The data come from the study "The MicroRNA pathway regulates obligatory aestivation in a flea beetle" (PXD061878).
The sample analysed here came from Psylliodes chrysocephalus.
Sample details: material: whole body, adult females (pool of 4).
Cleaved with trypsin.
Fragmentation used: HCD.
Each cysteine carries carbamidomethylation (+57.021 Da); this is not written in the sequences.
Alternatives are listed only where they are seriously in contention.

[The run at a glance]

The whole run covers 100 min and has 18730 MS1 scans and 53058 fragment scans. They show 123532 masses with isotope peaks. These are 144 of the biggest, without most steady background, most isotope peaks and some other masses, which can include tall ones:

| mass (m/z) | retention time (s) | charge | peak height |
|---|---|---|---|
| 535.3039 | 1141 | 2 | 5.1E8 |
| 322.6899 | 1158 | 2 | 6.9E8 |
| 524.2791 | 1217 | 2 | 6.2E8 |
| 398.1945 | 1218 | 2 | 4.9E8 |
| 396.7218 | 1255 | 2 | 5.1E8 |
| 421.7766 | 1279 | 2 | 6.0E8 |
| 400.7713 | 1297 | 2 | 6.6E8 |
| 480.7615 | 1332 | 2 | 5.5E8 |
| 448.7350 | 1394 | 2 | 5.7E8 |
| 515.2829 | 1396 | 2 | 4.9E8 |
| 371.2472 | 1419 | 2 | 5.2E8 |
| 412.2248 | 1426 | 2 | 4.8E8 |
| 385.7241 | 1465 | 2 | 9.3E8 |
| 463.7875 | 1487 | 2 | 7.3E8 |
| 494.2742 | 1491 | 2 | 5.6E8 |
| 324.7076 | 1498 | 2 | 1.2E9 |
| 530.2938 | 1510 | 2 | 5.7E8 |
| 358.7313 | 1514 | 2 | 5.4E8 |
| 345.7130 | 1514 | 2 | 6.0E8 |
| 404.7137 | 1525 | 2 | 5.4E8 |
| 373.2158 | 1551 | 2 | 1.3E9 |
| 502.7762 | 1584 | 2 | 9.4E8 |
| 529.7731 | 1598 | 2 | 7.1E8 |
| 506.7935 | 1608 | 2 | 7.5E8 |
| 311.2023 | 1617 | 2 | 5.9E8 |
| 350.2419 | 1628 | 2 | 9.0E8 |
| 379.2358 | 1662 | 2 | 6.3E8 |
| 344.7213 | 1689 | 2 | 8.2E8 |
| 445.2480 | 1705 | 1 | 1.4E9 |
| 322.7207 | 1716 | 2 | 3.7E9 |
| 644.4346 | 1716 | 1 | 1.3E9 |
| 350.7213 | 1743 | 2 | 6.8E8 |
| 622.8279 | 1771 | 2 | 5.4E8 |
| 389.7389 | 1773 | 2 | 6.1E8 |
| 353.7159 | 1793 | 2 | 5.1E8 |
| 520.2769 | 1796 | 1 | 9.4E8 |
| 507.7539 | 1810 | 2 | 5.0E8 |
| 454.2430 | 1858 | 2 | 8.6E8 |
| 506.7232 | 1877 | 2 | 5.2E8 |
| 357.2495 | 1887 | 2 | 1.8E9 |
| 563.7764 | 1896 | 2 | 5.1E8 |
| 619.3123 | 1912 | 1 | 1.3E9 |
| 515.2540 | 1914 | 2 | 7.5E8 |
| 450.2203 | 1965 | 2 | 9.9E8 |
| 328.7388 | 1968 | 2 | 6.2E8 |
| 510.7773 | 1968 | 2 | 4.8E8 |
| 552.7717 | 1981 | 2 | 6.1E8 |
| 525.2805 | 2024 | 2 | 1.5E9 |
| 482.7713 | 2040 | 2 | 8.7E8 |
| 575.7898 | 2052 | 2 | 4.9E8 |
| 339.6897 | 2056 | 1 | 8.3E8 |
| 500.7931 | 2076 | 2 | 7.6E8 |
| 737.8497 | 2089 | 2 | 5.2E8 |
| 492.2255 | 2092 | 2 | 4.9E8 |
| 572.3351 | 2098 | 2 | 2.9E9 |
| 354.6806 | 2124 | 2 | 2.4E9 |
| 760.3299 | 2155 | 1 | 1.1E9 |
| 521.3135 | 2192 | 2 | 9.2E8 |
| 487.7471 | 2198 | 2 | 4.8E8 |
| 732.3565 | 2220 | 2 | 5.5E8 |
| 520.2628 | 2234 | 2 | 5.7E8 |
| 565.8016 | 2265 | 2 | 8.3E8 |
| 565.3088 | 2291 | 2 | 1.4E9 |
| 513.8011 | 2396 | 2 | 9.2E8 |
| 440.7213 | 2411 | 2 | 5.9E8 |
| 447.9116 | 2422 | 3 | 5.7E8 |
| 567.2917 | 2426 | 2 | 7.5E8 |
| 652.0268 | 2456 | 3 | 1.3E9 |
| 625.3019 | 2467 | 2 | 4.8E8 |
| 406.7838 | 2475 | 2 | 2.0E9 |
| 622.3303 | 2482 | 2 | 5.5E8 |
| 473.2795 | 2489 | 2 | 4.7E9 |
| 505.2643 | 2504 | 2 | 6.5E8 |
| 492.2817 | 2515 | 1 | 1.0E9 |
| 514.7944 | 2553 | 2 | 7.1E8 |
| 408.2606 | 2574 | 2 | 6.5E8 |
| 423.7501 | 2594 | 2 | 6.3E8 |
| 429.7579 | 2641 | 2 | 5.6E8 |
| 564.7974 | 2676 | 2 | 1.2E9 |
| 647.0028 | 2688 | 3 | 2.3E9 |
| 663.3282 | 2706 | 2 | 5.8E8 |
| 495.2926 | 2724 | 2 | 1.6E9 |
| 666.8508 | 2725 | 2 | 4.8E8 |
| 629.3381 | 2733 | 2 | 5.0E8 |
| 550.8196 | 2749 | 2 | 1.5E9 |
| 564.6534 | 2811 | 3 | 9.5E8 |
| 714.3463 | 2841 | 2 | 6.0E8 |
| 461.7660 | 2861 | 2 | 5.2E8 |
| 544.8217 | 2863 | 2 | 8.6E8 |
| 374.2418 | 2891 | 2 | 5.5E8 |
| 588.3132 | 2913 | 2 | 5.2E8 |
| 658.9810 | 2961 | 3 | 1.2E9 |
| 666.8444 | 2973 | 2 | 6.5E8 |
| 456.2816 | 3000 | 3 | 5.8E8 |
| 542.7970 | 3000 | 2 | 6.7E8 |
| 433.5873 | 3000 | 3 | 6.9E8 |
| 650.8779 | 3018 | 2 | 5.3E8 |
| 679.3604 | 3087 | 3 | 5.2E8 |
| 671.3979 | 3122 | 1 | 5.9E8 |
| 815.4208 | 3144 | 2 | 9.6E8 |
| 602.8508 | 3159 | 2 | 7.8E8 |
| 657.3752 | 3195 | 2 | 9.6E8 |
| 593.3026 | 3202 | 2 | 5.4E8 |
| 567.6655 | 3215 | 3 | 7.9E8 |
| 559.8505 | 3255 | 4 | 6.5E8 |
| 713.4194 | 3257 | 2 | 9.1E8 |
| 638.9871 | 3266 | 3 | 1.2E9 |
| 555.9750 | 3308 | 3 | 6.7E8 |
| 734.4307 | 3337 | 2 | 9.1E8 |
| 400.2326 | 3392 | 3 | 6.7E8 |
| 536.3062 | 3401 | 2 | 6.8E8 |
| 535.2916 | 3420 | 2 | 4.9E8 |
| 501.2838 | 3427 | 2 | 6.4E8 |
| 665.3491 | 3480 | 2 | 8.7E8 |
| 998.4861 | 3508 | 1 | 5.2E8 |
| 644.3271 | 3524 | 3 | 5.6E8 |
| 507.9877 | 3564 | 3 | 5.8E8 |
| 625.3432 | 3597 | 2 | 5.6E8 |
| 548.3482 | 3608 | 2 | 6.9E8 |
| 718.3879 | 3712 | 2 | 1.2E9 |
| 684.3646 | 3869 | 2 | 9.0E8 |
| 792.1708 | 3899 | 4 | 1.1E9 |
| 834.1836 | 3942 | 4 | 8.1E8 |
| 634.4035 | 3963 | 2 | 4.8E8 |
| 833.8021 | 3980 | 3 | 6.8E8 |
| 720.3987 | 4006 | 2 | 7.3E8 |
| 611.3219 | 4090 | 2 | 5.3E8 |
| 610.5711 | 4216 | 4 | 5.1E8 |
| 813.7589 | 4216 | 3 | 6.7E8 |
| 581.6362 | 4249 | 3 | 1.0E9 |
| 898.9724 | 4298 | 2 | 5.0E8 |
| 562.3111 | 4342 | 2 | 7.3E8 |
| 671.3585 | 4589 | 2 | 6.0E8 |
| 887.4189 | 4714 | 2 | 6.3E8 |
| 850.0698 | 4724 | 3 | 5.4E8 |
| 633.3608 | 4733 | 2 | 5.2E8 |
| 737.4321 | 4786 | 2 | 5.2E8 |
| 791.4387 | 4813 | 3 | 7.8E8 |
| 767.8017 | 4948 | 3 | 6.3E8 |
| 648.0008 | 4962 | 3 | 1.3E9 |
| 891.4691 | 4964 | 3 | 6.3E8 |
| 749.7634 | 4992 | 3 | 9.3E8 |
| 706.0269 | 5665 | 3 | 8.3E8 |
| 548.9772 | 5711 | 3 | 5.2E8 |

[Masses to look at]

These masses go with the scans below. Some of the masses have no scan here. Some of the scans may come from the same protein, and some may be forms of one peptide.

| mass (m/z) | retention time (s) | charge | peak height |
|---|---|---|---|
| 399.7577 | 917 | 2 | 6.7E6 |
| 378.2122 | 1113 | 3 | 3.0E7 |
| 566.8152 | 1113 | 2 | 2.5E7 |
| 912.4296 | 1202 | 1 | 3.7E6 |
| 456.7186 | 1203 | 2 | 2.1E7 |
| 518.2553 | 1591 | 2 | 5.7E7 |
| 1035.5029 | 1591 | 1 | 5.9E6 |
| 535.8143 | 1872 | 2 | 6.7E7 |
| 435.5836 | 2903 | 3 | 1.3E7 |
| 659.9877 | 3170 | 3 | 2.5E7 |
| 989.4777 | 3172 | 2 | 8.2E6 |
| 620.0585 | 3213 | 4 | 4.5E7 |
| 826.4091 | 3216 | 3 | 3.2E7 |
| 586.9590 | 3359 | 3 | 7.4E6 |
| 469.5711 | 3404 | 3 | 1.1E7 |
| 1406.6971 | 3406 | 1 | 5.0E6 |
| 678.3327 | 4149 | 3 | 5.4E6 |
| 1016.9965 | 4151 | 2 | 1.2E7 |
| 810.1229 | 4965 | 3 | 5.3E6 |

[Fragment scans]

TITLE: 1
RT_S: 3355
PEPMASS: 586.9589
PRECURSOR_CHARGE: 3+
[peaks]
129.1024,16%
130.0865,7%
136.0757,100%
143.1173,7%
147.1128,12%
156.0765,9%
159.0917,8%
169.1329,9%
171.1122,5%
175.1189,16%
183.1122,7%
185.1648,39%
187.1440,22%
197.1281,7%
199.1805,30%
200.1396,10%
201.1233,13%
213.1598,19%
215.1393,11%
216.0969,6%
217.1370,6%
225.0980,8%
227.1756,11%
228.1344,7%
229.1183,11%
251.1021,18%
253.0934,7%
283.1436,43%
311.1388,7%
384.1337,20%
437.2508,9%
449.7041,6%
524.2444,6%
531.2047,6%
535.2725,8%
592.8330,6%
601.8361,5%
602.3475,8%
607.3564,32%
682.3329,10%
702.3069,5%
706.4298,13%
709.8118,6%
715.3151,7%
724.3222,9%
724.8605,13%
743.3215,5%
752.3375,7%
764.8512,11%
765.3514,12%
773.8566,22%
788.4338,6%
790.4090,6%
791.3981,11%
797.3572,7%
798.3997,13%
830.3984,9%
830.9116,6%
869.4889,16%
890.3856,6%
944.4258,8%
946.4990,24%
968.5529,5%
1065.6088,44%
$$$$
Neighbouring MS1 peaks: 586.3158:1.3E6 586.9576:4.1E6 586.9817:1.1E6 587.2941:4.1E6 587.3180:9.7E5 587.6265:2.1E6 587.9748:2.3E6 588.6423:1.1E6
Marked peaks:
ion	m/z
imm. Y	136.0757
y1+	175.1189
a2+	283.1436
b2+	311.1388
int MDH	384.1337
y3+	437.2508
int FMDH	531.2047
y10++	601.8361
y5+	607.3564
y6+	706.4298
y13++	798.3997
y7+	869.4889
b7+	890.3856
y8+	968.5529
y9+	1065.6088
ID: YFMDHPVYVGLYVR (0.99)
Protein: Glucose-methanol-choline oxidoreductase N-terminal domain-containing protein (PSYICH_LOCUS1777, A0A9P0CJ19)

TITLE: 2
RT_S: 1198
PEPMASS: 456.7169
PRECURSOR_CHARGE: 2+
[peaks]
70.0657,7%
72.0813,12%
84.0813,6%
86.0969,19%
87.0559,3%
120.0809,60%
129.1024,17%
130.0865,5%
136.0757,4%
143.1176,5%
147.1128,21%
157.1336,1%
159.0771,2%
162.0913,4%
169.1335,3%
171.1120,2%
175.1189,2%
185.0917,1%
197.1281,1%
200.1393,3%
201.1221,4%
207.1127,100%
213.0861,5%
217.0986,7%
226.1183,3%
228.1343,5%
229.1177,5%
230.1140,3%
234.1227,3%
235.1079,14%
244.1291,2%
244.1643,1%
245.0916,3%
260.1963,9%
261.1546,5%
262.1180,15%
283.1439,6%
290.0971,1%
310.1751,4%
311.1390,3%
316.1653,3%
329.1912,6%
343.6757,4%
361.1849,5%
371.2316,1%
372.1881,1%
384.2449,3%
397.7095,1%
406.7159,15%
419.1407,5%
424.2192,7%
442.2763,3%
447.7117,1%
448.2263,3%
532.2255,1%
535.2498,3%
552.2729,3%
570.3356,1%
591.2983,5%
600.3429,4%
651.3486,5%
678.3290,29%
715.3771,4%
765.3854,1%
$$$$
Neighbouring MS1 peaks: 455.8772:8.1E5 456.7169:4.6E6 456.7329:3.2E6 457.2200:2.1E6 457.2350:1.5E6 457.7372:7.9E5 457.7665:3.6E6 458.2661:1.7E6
Marked peaks:
ion	m/z
imm. K-NH3	84.0813
imm. L/I	86.0969
imm. F	120.0809
y1-H2O+	129.1024
y1-NH3+	130.0865
y1+	147.1128
a2+	207.1127
b2-H2O+	217.0986
b2+	235.1079
y2+	260.1963
int SSD	290.0971
y3-H2O+	371.2316
int SSDE	419.1407
parent-H2O++	447.7117
y5+	591.2983
y6+	678.3290
ID: SFSSDELK (0.90)
Protein: Elongation factor 1-beta (PSYICH_LOCUS2090, A0A9P0CE77)
Probably mixed in: FNVQYNK (2+), giving y2+ 261.1546, b2+ 262.1180, b3+ 361.1849, y3+ 424.2192, y5+ 651.3486, y6+ 765.3854

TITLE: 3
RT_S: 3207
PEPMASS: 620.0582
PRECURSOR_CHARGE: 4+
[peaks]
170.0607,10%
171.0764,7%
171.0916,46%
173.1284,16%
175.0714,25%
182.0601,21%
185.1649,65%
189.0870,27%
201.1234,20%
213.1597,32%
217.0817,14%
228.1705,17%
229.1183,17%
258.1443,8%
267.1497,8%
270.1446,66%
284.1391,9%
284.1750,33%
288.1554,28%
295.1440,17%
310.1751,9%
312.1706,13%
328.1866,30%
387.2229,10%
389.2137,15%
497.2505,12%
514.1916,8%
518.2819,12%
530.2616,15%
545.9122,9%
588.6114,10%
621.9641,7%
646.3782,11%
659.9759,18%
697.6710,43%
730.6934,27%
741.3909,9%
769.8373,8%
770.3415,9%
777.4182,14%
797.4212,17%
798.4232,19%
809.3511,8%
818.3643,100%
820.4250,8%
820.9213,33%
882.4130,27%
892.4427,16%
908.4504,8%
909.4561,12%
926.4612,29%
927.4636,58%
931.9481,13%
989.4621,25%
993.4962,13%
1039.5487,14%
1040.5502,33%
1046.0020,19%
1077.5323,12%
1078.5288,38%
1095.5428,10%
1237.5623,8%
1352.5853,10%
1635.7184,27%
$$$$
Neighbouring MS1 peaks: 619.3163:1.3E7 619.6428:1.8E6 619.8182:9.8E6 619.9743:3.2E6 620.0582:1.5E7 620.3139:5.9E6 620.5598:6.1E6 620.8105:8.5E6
Marked peaks:
ion	m/z
int SI-CO	173.1284
b2+	175.0714
int IV-CO	185.1649
int TD-CO	189.0870
int SI	201.1234
int IV	213.1597
int TD	217.0817
int VK	228.1705
int LD	229.1183
y2-H2O+	258.1443
b3-H2O+	270.1446
int PW	284.1391
b3+	288.1554
int VLD	328.1866
b4+	387.2229
y6++	389.2137
y8++	497.2505
int PWDD	514.1916
y4+	518.2819
y13+++	545.9122
y14+++	588.6114
y5+	646.3782
y16+++	659.9759
y17+++	697.6710
y18+++	730.6934
y12++	769.8373
y12++ iso1	770.3415
y6+	777.4182
y13++	818.3643
y14++	882.4130
y7+	892.4427
y15++	931.9481
y16++	989.4621
y8+	993.4962
y17++	1046.0020
y18++	1095.5428
y10+	1237.5623
y11+	1352.5853
y13+	1635.7184
ID: SSIVLDVKPWDDETDMKELEK (0.99)
Protein: Elongation factor 1-beta (PSYICH_LOCUS2090, A0A9P0CE77)

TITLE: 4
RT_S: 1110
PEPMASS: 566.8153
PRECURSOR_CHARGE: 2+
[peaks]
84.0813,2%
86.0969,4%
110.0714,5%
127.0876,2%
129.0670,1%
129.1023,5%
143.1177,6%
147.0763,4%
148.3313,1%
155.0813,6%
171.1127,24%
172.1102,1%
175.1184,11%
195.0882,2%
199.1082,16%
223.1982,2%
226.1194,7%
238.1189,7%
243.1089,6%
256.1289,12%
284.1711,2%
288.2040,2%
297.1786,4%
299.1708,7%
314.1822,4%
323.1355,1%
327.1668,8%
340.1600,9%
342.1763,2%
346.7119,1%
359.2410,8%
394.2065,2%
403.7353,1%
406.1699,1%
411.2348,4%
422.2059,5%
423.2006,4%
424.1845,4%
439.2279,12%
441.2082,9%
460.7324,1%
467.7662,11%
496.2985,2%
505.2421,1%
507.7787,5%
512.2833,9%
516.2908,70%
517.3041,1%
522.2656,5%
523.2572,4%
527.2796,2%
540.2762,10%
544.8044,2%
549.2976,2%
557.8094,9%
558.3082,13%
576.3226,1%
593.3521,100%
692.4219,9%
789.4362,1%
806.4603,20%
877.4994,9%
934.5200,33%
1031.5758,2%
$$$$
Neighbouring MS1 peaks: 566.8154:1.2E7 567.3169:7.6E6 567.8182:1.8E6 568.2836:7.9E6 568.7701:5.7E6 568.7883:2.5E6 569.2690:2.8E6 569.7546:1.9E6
Marked peaks:
ion	m/z
imm. L/I	86.0969
imm. H	110.0714
int PG-CO	127.0876
int GA	129.0670
int PG	155.0813
a2+	171.1127
y1+	175.1184
b2+	199.1082
int PGA	226.1194
b3-H2O+	238.1189
int GAN	243.1089
b3+	256.1289
y2+	288.2040
y5++	297.1786
a4+	299.1708
b4+	327.1668
int PGAN	340.1600
int GANV	342.1763
y6++	346.7119
y3+	359.2410
y7++	403.7353
b5-H2O+	423.2006
b5-NH3+	424.1845
int PGANV	439.2279
b5+	441.2082
y9++	467.7662
y4+	496.2985
y10-NH3++	507.7787
a6+	512.2833
y10++	516.2908
b6-H2O+	522.2656
b6-NH3+	523.2572
b6+	540.2762
parent-H2O++	557.8094
parent-NH3++	558.3082
y5-NH3+	576.3226
y5+	593.3521
y6+	692.4219
y7-NH3+	789.4362
y7+	806.4603
y8+	877.4994
y9+	934.5200
y10+	1031.5758
ID: TPGANVPHALR (0.99)
Protein: Elongation factor 1-beta (PSYICH_LOCUS2090, A0A9P0CE77)

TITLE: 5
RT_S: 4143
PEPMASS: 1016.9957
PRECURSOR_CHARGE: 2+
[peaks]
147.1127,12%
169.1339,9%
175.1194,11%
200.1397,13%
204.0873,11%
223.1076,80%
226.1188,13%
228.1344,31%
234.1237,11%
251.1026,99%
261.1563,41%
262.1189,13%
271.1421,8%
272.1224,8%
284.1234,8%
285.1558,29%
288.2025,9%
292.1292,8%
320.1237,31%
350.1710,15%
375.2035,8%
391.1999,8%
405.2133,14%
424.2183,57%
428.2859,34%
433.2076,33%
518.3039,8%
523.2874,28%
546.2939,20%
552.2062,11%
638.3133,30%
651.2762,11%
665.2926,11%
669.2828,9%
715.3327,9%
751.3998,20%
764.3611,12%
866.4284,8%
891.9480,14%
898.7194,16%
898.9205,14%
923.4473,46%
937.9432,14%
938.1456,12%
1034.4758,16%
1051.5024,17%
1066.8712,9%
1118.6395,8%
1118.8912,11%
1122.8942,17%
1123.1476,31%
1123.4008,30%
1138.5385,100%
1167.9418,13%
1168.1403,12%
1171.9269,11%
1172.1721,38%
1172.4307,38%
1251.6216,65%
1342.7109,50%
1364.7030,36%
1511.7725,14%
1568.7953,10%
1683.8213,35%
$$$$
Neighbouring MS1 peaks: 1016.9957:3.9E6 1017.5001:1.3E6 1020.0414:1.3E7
Marked peaks:
ion	m/z
y1+	147.1127
a2+	223.1076
b2+	251.1026
y2+	261.1563
int VN[+0.9840]G	272.1224
int N[+0.9840]GF	320.1237
b3+	350.1710
y3+	424.2183
int N[+0.9840]GFL	433.2076
y4+	523.2874
y5+	638.3133
b6-H2O+	651.2762
b6+	669.2828
y6+	751.3998
b7-H2O+	764.3611
y7+	866.4284
y16++	891.9480
y8+	923.4473
y9-NH3+	1034.4758
y9+	1051.5024
y10+	1138.5385
y11+	1251.6216
y12+	1364.7030
y13+	1511.7725
y14+	1568.7953
y15+	1683.8213
ID: SYVN[+0.9840]GFLLSQGDIDVYNK (0.99)
Protein: Elongation factor 1-beta (PSYICH_LOCUS2090, A0A9P0CE77)

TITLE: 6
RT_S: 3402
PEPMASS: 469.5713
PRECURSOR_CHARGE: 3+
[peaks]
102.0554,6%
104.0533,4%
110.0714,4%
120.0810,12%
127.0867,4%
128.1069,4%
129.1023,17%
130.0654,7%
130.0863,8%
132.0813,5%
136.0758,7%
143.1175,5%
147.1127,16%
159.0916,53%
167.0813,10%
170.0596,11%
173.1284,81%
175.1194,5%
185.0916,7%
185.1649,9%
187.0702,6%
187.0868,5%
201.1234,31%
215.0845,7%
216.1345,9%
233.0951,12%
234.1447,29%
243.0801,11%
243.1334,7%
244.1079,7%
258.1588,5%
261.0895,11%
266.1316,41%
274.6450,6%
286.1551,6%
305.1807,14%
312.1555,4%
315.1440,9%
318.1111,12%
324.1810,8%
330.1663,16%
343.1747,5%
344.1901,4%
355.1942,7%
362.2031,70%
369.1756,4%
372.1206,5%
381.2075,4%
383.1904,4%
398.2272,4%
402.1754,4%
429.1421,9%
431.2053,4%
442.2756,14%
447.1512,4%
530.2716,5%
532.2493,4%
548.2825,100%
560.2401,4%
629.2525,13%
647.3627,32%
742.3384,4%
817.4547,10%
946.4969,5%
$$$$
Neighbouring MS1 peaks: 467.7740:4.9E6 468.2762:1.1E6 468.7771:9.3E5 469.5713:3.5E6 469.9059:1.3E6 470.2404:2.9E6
Marked peaks:
ion	m/z
imm. E	102.0554
imm. M	104.0533
y1-H2O+	129.1023
y1-NH3+	130.0863
y1+	147.1127
imm. W	159.0916
a2+	173.1284
int EG	187.0702
b2+	201.1234
y2-H2O+	216.1345
int EM-CO	233.0951
y2+	234.1447
int EM-H2O	243.0801
int IE	243.1334
int WG	244.1079
int VW-CO	258.1588
int EM	261.0895
y5-NH3++	266.1316
y5++	274.6450
int VW	286.1551
y3+	305.1807
b3-H2O+	312.1555
int WGA	315.1440
int MEG	318.1111
y6++	324.1810
b3+	330.1663
int VWG	343.1747
y4-H2O+	344.1901
y4+	362.2031
int WGAS	402.1754
int EMEG	447.1512
y5-H2O+	530.2716
y5+	548.2825
b7-H2O+	742.3384
y8+	817.4547
y9+	946.4969
ID: SIEMEGLVWGASK (0.99)
Protein: Elongation factor 1-beta (PSYICH_LOCUS2090, A0A9P0CE77)

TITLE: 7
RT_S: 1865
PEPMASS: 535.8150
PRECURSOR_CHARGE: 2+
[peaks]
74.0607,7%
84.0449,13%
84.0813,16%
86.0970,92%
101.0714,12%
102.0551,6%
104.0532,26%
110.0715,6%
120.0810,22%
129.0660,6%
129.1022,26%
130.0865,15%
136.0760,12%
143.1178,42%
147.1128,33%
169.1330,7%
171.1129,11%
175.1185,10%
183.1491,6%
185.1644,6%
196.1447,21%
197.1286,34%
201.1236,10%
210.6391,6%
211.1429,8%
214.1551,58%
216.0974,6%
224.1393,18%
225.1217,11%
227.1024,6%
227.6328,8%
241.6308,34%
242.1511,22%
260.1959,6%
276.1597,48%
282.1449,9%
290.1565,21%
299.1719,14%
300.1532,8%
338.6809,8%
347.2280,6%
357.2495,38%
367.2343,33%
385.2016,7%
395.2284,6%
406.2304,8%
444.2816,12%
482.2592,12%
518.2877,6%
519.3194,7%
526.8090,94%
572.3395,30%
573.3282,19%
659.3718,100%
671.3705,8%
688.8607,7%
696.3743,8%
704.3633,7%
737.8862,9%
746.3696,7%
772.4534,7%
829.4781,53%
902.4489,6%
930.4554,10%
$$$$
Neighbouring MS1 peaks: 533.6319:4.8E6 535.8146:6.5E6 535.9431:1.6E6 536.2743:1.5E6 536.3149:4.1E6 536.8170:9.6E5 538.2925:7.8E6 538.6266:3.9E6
Marked peaks:
ion	m/z
imm. Q-NH3	84.0449
imm. K-NH3	84.0813
imm. L/I	86.0970
a1+	101.0714
int GA	129.0660
y1-H2O+	129.1022
y1-NH3+	130.0865
int LG-CO	143.1178
y1+	147.1128
int LG	171.1129
int PL-CO	183.1491
int IS	201.1236
int PL	211.1429
a2+	214.1551
int SGA	216.0974
b2-H2O+	224.1393
b2-NH3+	225.1217
b2+	242.1511
y2+	260.1959
b3-NH3+	282.1449
b3+	299.1719
y3+	357.2495
b4-NH3+	395.2284
y4+	444.2816
b5-NH3+	482.2592
parent-H2O++	526.8090
y6+	572.3395
y7+	659.3718
b8-H2O+	696.3743
y8+	772.4534
y9+	829.4781
ID: QLGISGASPLK (0.99)
Protein: Elongation factor 1-beta (PSYICH_LOCUS2090, A0A9P0CE77)
Probably mixed in: MPRPPPPEMPESLK (3+), giving y3+ 347.2280, b3+ 385.2016, y5+ 573.3282, y6+ 704.3633, b8+ 902.4489, y8+ 930.4554

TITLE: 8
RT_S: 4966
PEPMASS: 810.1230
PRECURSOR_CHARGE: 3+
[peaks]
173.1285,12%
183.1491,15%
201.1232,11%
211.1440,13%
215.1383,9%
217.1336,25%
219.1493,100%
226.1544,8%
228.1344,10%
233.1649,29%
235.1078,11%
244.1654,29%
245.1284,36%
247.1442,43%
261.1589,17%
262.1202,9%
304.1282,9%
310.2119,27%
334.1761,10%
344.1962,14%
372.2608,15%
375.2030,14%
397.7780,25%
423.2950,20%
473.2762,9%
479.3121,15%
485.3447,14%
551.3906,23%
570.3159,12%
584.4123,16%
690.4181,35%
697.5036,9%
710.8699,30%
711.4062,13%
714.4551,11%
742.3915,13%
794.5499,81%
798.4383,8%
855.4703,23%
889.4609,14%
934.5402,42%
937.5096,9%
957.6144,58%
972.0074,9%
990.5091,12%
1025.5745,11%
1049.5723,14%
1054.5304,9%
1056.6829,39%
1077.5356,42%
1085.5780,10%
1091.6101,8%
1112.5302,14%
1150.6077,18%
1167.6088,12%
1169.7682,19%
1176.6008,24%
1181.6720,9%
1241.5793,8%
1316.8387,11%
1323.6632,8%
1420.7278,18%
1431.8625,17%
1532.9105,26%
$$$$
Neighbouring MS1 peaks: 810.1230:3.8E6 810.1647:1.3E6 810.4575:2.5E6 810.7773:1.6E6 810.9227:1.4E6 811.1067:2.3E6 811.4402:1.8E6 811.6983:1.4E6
Marked peaks:
ion	m/z
int PI-CO	183.1491
int PI	211.1440
int TL	215.1383
a2+	219.1493
y2-H2O+	226.1544
int FL-CO	233.1649
int FS	235.1078
y2+	244.1654
b2+	247.1442
int FL	261.1589
int FN	262.1202
int PIV	310.2119
b3+	334.1761
y3+	372.2608
y7++	397.7780
int PIVL	423.2950
int LVYP	473.2762
y8++	479.3121
y4+	485.3447
int PIVLK	551.3906
y5+	584.4123
y6+	697.5036
y7+	794.5499
y8+	957.6144
y9+	1056.6829
y19++	1091.6101
b10+	1112.5302
y10+	1169.7682
b11-H2O+	1241.5793
y11+	1316.8387
y12+	1431.8625
y13+	1532.9105
ID: VFSSFNTLTDFLVYPIVLKPK (0.99)
Protein: Glucose-methanol-choline oxidoreductase N-terminal domain-containing protein (PSYICH_LOCUS1777, A0A9P0CJ19)

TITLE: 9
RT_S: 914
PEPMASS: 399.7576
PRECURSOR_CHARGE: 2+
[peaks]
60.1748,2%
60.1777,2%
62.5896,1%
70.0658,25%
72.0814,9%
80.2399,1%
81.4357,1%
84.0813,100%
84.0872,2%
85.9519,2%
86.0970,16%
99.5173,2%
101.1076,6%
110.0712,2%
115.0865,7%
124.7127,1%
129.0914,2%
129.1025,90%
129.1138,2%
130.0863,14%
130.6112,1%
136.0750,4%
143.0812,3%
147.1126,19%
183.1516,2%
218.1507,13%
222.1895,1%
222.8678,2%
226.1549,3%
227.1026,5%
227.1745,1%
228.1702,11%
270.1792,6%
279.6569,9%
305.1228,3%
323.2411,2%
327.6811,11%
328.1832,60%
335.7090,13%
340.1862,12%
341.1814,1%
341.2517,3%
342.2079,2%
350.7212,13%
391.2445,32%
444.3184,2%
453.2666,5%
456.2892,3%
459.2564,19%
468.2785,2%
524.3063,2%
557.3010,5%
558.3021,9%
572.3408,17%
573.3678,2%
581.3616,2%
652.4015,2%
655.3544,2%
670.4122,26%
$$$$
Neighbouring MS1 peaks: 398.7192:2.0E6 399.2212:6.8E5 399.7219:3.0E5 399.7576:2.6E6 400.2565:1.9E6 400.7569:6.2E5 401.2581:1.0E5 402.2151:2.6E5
Marked peaks:
ion	m/z
imm. P	70.0658
imm. K-NH3	84.0813
imm. L/I	86.0970
a1+	101.1076
y1-H2O+	129.1025
y1-NH3+	130.0863
y1+	147.1126
y2+	218.1507
b2+	226.1549
y6++	335.7090
int PEL	340.1862
parent-NH3++	391.2445
y4+	444.3184
int PELI	453.2666
b4+	468.2785
int PELIA	524.3063
y5+	573.3678
b5+	581.3616
b6+	652.4015
y6+	670.4122
ID: KPELIAK (0.99)
Protein: Elongation factor 1-beta (PSYICH_LOCUS2090, A0A9P0CE77)

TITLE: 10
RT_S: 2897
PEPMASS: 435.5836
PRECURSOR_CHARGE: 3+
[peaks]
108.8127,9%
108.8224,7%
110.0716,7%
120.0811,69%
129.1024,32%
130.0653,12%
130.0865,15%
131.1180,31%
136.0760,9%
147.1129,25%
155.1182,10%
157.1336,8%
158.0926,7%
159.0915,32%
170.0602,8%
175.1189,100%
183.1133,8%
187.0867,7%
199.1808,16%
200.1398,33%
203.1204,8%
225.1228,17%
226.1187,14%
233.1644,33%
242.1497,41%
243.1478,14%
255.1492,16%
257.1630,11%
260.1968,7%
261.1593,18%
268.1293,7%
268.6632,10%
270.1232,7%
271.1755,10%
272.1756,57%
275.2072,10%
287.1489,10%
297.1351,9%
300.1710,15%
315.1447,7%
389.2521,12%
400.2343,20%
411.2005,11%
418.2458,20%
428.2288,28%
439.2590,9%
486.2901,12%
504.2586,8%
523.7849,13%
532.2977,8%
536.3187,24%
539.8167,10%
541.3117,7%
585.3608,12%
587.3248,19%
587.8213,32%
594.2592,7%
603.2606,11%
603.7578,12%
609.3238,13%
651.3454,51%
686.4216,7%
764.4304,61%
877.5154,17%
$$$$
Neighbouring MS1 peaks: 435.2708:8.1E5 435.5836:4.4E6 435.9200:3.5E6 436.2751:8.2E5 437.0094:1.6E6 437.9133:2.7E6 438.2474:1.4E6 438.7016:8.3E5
Marked peaks:
ion	m/z
imm. F	120.0811
y1-H2O+	129.1024
y1-NH3+	130.0865
y1+	147.1129
imm. W	159.0915
b2-NH3+	225.1228
b2+	242.1497
y4++	268.6632
int WI-CO	272.1756
y2+	275.2072
int QW-CO	287.1489
int WI	300.1710
int QW	315.1447
y3+	389.2521
a3+	400.2343
b3-NH3+	411.2005
b3+	428.2288
y7++	439.2590
y8-NH3++	523.7849
y8++	532.2977
y4+	536.3187
b4+	541.3117
y9-H2O++	587.3248
y9-NH3++	587.8213
y5+	651.3454
y6+	764.4304
y7+	877.5154
ID: IQWIIDFNKK (0.99)
Protein: Glucose-methanol-choline oxidoreductase N-terminal domain-containing protein (PSYICH_LOCUS1777, A0A9P0CJ19)

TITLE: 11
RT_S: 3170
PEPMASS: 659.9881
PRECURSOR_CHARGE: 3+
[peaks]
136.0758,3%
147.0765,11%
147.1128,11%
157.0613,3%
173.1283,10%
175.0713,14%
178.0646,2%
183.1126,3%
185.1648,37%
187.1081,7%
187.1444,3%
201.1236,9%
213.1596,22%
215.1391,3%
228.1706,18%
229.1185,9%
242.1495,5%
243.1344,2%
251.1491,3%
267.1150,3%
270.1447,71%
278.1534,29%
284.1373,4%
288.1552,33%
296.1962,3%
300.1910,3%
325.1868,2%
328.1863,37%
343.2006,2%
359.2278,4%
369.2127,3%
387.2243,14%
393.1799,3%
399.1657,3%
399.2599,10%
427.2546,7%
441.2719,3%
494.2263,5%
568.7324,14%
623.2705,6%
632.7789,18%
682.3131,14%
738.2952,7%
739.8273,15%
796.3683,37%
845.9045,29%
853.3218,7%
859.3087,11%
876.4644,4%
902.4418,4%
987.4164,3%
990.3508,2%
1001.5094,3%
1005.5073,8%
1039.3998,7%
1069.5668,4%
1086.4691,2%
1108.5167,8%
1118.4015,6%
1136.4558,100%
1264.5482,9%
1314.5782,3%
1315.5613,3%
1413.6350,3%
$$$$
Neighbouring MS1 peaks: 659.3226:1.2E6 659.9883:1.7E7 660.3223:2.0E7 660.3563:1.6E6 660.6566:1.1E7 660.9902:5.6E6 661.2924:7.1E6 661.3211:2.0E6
Relative to scan 3, this peptide measures about 499.26 Da lighter. Recurring here: that scan's b2+, b3+ and b4+. Shifted by that mass: that scan's y5+ to 147.1128 (y1+ here), y6+ to 278.1534 (y2+ here), y7+ to 393.1799 (y3+ here), y8+ to 494.2263 (y4+ here), y10+ to 738.2952 (y6+ here).
Marked peaks:
ion	m/z
a2+	147.0765
y1+	147.1128
b2-H2O+	157.0613
int SI-CO	173.1283
b2+	175.0713
int SI-H2O	183.1126
int IV-CO	185.1648
int SI	201.1236
int IV	213.1596
int VK	228.1706
int LD	229.1185
b3-H2O+	270.1447
y2+	278.1534
int PW	284.1373
b3+	288.1552
int SIV	300.1910
int VLD	328.1863
a4+	359.2278
b4-H2O+	369.2127
b4+	387.2243
y3+	393.1799
int PWD	399.1657
int VLDV	427.2546
int IVLD	441.2719
y4+	494.2263
y9++	568.7324
y5+	623.2705
y10++	632.7789
y11++	682.3131
y6+	738.2952
y12++	739.8273
y13++	796.3683
y14++	845.9045
y7+	853.3218
y15++	902.4418
y8+	1039.3998
y9+	1136.4558
y10+	1264.5482
ID: SSIVLDVKPWDDETDMK (0.99)
Protein: Elongation factor 1-beta (PSYICH_LOCUS2090, A0A9P0CE77)

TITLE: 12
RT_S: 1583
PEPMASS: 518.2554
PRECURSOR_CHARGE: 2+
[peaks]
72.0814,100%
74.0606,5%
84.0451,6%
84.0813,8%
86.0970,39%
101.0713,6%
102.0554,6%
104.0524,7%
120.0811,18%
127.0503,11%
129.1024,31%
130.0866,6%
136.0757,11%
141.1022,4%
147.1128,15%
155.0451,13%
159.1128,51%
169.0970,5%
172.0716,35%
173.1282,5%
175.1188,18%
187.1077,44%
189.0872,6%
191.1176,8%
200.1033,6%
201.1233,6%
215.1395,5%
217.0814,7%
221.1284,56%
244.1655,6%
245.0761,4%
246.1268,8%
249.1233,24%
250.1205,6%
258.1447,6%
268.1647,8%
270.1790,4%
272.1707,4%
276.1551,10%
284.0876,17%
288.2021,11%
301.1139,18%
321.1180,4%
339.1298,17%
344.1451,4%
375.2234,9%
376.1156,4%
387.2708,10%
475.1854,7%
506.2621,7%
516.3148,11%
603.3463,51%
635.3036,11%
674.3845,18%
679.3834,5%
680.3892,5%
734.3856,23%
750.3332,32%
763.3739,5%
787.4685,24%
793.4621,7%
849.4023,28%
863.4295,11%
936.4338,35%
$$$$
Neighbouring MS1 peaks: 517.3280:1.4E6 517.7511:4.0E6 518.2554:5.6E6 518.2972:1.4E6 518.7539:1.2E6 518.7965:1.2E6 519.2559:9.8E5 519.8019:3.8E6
Marked peaks:
ion	m/z
imm. V	72.0814
imm. E-H2O	84.0451
imm. K-NH3	84.0813
imm. E	102.0554
imm. M	104.0524
y1-H2O+	129.1024
y1-NH3+	130.0866
y1+	147.1128
a2+	159.1128
b2-H2O+	169.0970
b2+	187.1077
y2-H2O+	258.1447
b3-H2O+	268.1647
y2+	276.1551
int VDE	344.1451
y3+	375.2234
int DEM	376.1156
int VDEM	475.1854
y4+	506.2621
y5+	635.3036
y6+	750.3332
y7+	849.4023
y8+	936.4338
ID: VSVDEMVEK (0.99)
Protein: Elongation factor 1-beta (PSYICH_LOCUS2090, A0A9P0CE77)

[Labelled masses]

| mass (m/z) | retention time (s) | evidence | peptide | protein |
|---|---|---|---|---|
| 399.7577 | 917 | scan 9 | KPELIAK | Elongation factor 1-beta (A0A9P0CE77) |
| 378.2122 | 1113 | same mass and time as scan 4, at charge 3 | TPGANVPHALR | Elongation factor 1-beta (A0A9P0CE77) |
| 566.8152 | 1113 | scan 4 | TPGANVPHALR | Elongation factor 1-beta (A0A9P0CE77) |
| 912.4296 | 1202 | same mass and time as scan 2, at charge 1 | SFSSDELK | Elongation factor 1-beta (A0A9P0CE77) |
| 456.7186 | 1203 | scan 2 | SFSSDELK | Elongation factor 1-beta (A0A9P0CE77) |
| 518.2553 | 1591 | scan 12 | VSVDEMVEK | Elongation factor 1-beta (A0A9P0CE77) |
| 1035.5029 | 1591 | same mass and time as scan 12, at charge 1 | VSVDEMVEK | Elongation factor 1-beta (A0A9P0CE77) |
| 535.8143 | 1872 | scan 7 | QLGISGASPLK | Elongation factor 1-beta (A0A9P0CE77) |
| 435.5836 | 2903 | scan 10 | IQWIIDFNKK | Glucose-methanol-choline oxidoreductase N-terminal domain-containing protein (A0A9P0CJ19) |
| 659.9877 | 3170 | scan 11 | SSIVLDVKPWDDETDMK | Elongation factor 1-beta (A0A9P0CE77) |
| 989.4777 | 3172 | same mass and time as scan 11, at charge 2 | SSIVLDVKPWDDETDMK | Elongation factor 1-beta (A0A9P0CE77) |
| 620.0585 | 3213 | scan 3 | SSIVLDVKPWDDETDMKELEK | Elongation factor 1-beta (A0A9P0CE77) |
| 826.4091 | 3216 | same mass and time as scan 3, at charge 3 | SSIVLDVKPWDDETDMKELEK | Elongation factor 1-beta (A0A9P0CE77) |
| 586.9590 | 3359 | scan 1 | YFMDHPVYVGLYVR | Glucose-methanol-choline oxidoreductase N-terminal domain-containing protein (A0A9P0CJ19) |
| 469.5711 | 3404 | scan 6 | SIEMEGLVWGASK | Elongation factor 1-beta (A0A9P0CE77) |
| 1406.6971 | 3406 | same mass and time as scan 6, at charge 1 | SIEMEGLVWGASK | Elongation factor 1-beta (A0A9P0CE77) |
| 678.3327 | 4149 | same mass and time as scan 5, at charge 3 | SYVN[+0.9840]GFLLSQGDIDVYNK | Elongation factor 1-beta (A0A9P0CE77) |
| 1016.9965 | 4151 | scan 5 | SYVN[+0.9840]GFLLSQGDIDVYNK | Elongation factor 1-beta (A0A9P0CE77) |
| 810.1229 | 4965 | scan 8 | VFSSFNTLTDFLVYPIVLKPK | Glucose-methanol-choline oxidoreductase N-terminal domain-containing protein (A0A9P0CJ19) |

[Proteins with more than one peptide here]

- Scans 1, 8 and 10: 3 peptides of Glucose-methanol-choline oxidoreductase N-terminal domain-containing protein (PSYICH_LOCUS1777, A0A9P0CJ19). These scans cover residues 198-207, 303-316 and 390-410 of its 565 residues.
- Scans 2, 3, 4, 5, 6, 7, 9, 11 and 12: 9 peptides of Elongation factor 1-beta (PSYICH_LOCUS2090, A0A9P0CE77). These scans cover residues 23-40, 44-54, 61-79, 127-154, 158-170 and 192-200 of its 219 residues.